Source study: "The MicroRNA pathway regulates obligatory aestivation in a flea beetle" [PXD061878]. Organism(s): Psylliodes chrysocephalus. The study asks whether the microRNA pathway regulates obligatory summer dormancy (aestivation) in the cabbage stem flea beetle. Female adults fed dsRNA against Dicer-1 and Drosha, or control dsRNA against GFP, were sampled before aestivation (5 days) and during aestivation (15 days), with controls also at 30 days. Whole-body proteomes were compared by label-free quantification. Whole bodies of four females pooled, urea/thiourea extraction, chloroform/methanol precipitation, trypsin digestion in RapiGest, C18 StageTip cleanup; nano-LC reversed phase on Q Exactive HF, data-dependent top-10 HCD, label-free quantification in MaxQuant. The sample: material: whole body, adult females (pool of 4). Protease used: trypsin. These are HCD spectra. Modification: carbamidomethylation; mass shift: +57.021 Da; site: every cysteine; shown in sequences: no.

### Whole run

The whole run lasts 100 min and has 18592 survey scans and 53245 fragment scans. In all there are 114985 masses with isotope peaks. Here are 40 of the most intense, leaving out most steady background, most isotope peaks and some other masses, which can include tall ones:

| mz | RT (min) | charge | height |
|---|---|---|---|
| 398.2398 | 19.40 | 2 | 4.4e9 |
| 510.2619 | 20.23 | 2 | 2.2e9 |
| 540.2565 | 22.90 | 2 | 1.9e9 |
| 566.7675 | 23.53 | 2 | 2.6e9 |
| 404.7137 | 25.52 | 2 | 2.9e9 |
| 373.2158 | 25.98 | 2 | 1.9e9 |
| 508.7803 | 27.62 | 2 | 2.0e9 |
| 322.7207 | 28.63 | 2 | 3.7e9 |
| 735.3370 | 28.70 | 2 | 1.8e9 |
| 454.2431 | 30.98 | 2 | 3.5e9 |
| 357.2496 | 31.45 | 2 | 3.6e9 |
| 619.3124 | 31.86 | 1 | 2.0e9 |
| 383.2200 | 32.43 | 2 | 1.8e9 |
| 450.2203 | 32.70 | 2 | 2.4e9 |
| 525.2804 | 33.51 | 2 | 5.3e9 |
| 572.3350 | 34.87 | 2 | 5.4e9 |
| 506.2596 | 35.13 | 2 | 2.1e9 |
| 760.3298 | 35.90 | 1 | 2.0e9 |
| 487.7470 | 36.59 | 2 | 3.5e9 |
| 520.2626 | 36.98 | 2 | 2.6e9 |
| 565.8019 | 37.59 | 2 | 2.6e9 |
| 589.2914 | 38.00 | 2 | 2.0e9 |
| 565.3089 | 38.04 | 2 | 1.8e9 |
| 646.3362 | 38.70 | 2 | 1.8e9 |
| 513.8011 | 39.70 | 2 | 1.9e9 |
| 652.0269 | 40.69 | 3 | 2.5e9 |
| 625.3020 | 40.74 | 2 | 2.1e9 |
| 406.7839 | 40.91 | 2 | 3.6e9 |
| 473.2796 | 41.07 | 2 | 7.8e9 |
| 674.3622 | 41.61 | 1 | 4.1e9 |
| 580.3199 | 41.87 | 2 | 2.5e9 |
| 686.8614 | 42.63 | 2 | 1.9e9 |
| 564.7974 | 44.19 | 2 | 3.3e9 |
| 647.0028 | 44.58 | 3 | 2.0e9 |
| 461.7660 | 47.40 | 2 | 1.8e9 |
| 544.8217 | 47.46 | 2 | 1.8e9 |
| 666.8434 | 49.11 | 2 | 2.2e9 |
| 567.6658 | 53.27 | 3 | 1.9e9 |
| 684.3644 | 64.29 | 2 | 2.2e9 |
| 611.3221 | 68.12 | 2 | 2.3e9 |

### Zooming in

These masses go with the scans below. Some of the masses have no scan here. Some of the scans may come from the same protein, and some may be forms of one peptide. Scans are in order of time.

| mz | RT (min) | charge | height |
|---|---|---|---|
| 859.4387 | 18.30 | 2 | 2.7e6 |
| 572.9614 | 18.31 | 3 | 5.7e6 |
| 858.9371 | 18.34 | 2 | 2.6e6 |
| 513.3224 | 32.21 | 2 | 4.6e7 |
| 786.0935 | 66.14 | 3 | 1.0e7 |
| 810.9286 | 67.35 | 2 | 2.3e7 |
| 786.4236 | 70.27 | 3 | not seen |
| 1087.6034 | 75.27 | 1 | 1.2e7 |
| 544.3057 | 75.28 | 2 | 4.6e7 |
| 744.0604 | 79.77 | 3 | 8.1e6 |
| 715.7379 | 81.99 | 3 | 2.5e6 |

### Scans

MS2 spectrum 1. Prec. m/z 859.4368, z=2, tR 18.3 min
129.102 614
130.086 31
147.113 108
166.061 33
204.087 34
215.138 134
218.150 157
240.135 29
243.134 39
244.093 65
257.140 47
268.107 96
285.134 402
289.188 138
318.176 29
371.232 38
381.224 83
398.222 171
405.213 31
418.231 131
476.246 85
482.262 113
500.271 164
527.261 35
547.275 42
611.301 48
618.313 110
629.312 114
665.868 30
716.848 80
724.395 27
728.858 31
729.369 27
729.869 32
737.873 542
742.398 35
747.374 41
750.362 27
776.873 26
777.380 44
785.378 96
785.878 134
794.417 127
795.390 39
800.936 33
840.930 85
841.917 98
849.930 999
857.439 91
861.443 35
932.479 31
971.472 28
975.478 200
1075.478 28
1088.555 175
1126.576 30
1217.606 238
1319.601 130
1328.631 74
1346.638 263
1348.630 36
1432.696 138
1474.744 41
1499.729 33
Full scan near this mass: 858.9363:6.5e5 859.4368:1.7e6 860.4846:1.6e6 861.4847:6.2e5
Best candidate: EIKEEIDNKAEEAAK selected as M+1 - 0.99
Annotated peaks:
849.93  precursor-H2O++
129.10  y1-H2O
737.87  y13++
1346.64  y12
1217.61  y11
975.48  y9
1088.56  y10
500.27  b4
218.15  y2
289.19  y3
215.14  a2
785.88  b14++
418.23  y4
794.42  y14++
629.31  b5
482.26  b4-H2O
618.31  y6
147.11  y1
857.44  b7
1328.63  y12-H2O
611.30  b5-H2O
777.38  b14-NH3++
547.28  y5
1474.74  y13
243.13  b2
371.23  b3
742.40  b6
1499.73  b13
728.86  y13-H2O++
130.09  y1-NH3
971.47  b8
729.37  y7-NH3
750.36  b13++
724.40  b6-H2O
776.87  b14-H2O++

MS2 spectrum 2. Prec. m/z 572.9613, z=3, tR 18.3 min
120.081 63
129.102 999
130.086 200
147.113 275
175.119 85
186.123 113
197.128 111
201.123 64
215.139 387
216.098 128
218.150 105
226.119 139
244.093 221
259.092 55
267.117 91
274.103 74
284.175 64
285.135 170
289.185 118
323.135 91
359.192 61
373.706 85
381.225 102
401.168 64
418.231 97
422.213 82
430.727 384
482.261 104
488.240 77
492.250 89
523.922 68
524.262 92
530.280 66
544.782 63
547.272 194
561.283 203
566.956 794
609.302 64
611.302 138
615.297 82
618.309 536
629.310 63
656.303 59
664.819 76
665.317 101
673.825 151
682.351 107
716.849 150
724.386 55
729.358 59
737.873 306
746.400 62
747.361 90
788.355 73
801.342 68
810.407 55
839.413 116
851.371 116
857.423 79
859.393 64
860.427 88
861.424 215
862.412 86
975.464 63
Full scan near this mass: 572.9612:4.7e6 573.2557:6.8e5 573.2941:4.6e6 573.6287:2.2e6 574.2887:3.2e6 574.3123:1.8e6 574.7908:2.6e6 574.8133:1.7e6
Best candidate: EIKEEIDNKAEEAAK - 0.99
Annotated peaks:
129.10  y1-H2O
566.96  precursor-H2O+++
618.31  y6
215.14  a2
430.73  y8++
737.87  y13++
147.11  y1
130.09  y1-NH3
547.27  y5
673.83  y12++
611.30  b5-H2O
289.19  y3
839.41  b7-H2O
218.15  y2
482.26  b4-H2O
665.32  y12-NH3++
418.23  y4
492.25  y13+++
373.71  y7++
422.21  y8-NH3++
857.42  b7
488.24  y9++
664.82  y12-H2O++
201.12  y2-NH3
401.17  internal-AEEA
609.30  y11++
544.78  y10++
629.31  b5
746.40  y7
729.36  y13-NH3++
259.09  internal-EE
724.39  b6-H2O

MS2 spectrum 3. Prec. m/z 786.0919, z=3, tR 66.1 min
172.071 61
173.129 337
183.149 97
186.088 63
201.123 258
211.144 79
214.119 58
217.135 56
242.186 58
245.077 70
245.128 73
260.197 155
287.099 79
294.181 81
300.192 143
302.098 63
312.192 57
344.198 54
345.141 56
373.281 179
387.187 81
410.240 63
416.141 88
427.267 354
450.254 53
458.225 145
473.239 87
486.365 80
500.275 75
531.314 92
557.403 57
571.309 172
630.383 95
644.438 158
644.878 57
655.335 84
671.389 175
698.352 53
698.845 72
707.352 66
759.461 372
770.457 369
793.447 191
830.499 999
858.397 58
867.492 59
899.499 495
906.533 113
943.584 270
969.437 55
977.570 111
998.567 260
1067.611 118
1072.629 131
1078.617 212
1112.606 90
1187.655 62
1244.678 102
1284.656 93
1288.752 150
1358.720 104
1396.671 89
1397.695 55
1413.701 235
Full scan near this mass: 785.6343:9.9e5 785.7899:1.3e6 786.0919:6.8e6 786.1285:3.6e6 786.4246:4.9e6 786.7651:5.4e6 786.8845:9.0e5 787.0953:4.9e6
Best candidate: KGQLPFVEVNGDEIADSAIIIK - 0.90
Annotated peaks:
830.50  y8
899.50  b8
759.46  y7
770.46  b7
427.27  b4
943.58  y9
998.57  b9
1413.70  b13
373.28  y3
671.39  b6
644.44  y6
260.20  y2
1072.63  y10
1358.72  y13
1244.68  y12
183.15  internal-LP-CO
1284.66  b12
1112.61  b10
1396.67  b13-NH3
416.14  internal-NGDE
473.24  internal-PFVE
387.19  internal-IADS
486.37  y4
211.14  internal-LP
287.10  internal-NGD
245.13  internal-PF
698.85  b13-NH3++
245.08  internal-DE
707.35  b13++
410.24  b4-NH3
186.09  internal-GQ
302.10  internal-GDE
1187.66  y11
172.07  internal-NG
214.12  internal-VN
242.19  y2-H2O
557.40  y5
217.14  internal-PF-CO
345.14  internal-ADSA
344.20  internal-PFV
450.25  b8++
698.35  b13-H2O++

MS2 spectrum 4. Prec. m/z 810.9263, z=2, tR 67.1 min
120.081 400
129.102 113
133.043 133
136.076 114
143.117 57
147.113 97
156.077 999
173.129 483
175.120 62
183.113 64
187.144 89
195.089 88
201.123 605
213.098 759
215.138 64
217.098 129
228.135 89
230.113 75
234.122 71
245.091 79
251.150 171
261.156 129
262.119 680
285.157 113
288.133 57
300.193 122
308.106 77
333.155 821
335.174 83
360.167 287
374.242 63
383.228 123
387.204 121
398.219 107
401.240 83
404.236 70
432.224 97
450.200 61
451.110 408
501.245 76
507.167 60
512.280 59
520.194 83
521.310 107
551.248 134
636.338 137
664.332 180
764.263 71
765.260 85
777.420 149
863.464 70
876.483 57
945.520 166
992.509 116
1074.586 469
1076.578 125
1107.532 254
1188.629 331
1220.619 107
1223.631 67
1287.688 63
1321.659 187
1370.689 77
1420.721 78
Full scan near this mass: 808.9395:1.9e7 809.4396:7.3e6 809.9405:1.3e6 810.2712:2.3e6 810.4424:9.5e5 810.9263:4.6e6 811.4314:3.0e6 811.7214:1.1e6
Best candidate: SIVTLDENIDFLNK - 0.99
Annotated peaks:
201.12  b2
173.13  a2
120.08  Imm-F
1107.53  y9
1321.66  y11
636.34  y5
261.16  y2
383.23  b4-H2O
300.19  b3
992.51  y8
129.10  y1-H2O
1220.62  y10
521.31  y4
147.11  y1
401.24  b4
1420.72  y12
863.46  y7
183.11  b2-H2O
374.24  y3
Looks chimeric with: FNAVNPTVILTDMGK, charge 2, m/z 810.43; its peaks: b2 262.12, b3 333.16, y3 335.17, b4 432.22, y4 450.20, y5 551.25, y6 664.33, y7 777.42, y8 876.48, y10 1074.59, y11 1188.63

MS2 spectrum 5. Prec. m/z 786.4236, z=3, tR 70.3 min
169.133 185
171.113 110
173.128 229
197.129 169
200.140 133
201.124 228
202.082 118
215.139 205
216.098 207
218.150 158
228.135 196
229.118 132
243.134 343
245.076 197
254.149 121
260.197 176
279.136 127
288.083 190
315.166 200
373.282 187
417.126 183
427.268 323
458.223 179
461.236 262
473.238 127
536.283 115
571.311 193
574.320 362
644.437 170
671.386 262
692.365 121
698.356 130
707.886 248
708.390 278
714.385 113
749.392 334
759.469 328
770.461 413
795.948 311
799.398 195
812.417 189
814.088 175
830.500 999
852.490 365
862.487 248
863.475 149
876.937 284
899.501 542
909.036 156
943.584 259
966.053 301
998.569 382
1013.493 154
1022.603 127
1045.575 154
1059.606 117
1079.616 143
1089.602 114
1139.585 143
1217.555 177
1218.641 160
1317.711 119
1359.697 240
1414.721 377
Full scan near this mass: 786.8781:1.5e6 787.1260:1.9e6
Against scan 3, this peptide measures about 1.00 Da heavier. Shared peaks include that scan's b8, b9, y2, y3, y6, y7, y8 and y9. Shifted by that mass: that scan's y13 to 1359.70.
Best candidate: KGQLPFVEVN(+0.98)GDEIADSAIIIK - 0.90
Annotated peaks:
830.50  y8
899.50  b8
770.46  b7
998.57  b9
759.47  y7
427.27  b4
671.39  b6
943.58  y9
1359.70  y13
288.08  internal-N(+0.98)GD
373.28  y3
417.13  internal-N(+0.98)GDE
260.20  y2
644.44  y6
473.24  internal-PFVE
254.15  b5-NH3++

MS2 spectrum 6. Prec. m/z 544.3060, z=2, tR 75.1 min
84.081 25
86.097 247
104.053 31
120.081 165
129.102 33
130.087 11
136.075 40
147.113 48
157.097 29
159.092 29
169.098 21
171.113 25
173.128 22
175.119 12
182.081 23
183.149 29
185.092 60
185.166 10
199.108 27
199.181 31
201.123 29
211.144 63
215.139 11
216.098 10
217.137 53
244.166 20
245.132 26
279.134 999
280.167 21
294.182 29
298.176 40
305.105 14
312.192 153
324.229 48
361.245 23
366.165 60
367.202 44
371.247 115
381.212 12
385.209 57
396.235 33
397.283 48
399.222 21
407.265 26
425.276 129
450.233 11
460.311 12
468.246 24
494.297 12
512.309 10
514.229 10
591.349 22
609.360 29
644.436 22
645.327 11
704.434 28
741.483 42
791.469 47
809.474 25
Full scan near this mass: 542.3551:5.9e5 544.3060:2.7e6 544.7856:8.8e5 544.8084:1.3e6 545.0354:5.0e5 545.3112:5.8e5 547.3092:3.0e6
Best candidate: TPLLPSLSPY - 0.99
Annotated peaks:
279.13  y2
86.10  Imm-L/I
312.19  b3
425.28  b4
211.14  internal-PL
366.17  y3
185.09  internal-PS
385.21  internal-PSLS
324.23  internal-PLL
397.28  a4
791.47  b8-H2O
136.08  Imm-Y
298.18  internal-LPS
183.15  internal-PL-CO
609.36  b6
157.10  internal-PS-CO
201.12  internal-SL
294.18  b3-H2O
704.43  b7-H2O
199.11  b2
407.27  b4-H2O
809.47  b8
171.11  a2
182.08  y1
173.13  internal-SL-CO
591.35  b6-H2O
280.17  internal-LPS-H2O
645.33  y6-H2O

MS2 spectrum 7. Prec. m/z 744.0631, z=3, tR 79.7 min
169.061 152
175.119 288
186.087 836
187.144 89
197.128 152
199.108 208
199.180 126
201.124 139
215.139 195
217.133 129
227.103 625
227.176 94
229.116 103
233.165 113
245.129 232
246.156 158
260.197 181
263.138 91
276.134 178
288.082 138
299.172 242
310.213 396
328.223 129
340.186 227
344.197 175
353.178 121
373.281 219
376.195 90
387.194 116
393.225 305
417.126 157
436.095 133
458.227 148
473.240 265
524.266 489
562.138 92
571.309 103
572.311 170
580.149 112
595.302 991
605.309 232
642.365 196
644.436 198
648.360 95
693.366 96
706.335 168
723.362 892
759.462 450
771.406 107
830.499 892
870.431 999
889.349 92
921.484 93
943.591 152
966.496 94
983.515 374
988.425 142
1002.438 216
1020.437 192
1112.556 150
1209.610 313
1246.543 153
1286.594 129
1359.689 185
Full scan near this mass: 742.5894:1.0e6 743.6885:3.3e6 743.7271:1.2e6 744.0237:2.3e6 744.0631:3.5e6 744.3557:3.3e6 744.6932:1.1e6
Best candidate: GQLPFVEVN(+0.98)GDEIADSAIIIK selected as M+1 - 0.90
Annotated peaks:
830.50  y8
186.09  b2
759.46  y7
473.24  internal-PFVE
299.17  b3
373.28  y3
644.44  y6
642.37  b6
260.20  y2
344.20  internal-PFV
572.31  internal-PFVEV
417.13  internal-N(+0.98)GDE
943.59  y9
169.06  b2-NH3
288.08  internal-N(+0.98)GD
1286.59  b12
771.41  b7
187.14  y3++

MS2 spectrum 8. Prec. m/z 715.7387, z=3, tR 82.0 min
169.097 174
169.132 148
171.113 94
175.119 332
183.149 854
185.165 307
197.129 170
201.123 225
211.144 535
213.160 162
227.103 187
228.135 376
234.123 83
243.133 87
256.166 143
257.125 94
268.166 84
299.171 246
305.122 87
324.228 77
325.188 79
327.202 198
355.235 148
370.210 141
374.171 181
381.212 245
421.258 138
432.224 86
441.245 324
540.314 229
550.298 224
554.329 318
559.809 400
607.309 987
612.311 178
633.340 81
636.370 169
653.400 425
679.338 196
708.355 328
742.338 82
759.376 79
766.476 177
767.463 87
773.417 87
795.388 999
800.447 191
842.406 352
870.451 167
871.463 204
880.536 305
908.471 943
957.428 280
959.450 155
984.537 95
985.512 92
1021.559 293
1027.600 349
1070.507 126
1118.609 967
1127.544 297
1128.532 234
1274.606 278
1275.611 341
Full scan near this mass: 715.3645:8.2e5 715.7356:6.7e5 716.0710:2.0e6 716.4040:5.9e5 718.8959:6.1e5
Best candidate: IGQAALVINFPILSTPEFSK - 0.99
Annotated peaks:
795.39  y7
607.31  y5
1118.61  y10
908.47  y8
183.15  internal-PI-CO
211.14  internal-PI
653.40  b7
559.81  y10++
228.14  internal-IN
1027.60  b10
708.36  y6
441.25  b5
554.33  b6
185.17  internal-LV-CO
880.54  b9
1021.56  y9
299.17  b3
381.21  y3
201.12  internal-LS
327.20  internal-VIN
227.10  internal-PE
374.17  internal-PEF
766.48  b8
636.37  b7-NH3
213.16  internal-LV
355.24  internal-AALV
256.17  internal-AAL
370.21  b4
171.11  b2
257.13  internal-GQA
633.34  y11++
324.23  internal-PIL

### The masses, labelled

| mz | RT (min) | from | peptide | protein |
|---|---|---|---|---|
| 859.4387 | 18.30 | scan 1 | EIKEEIDNKAEEAAK selected as M+1 | Failed axon connections (A0A9P0D4A9) |
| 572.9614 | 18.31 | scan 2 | EIKEEIDNKAEEAAK | Failed axon connections (A0A9P0D4A9) |
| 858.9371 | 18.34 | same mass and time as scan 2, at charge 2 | EIKEEIDNKAEEAAK | Failed axon connections (A0A9P0D4A9) |
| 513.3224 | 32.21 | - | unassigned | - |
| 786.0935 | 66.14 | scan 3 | KGQLPFVEVNGDEIADSAIIIK | Failed axon connections (A0A9P0D4A9) |
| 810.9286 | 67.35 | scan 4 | SIVTLDENIDFLNK | NTF2 domain-containing protein (A0A9P0G897) |
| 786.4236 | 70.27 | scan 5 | KGQLPFVEVN(+0.98)GDEIADSAIIIK | Failed axon connections (A0A9P0D4A9) |
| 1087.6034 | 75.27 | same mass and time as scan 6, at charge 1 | TPLLPSLSPY | Failed axon connections (A0A9P0D4A9) |
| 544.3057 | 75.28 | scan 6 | TPLLPSLSPY | Failed axon connections (A0A9P0D4A9) |
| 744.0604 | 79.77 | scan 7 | GQLPFVEVN(+0.98)GDEIADSAIIIK selected as M+1 | Failed axon connections (A0A9P0D4A9) |
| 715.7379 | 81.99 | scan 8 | IGQAALVINFPILSTPEFSK | NTF2 domain-containing protein (A0A9P0G897) |

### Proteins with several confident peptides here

- Scans 1, 2, 3, 5, 6 and 7: 4 peptides of Failed axon connections (PSYICH_LOCUS10171, A0A9P0D4A9). These scans cover residues 14-28, 70-79 and 107-128 of its 377 residues.
- Scans 4 and 8: 2 peptides of NTF2 domain-containing protein (PSYICH_LOCUS7055, A0A9P0G897). These scans cover residues 1128-1141 and 1306-1325 of its 2246 residues.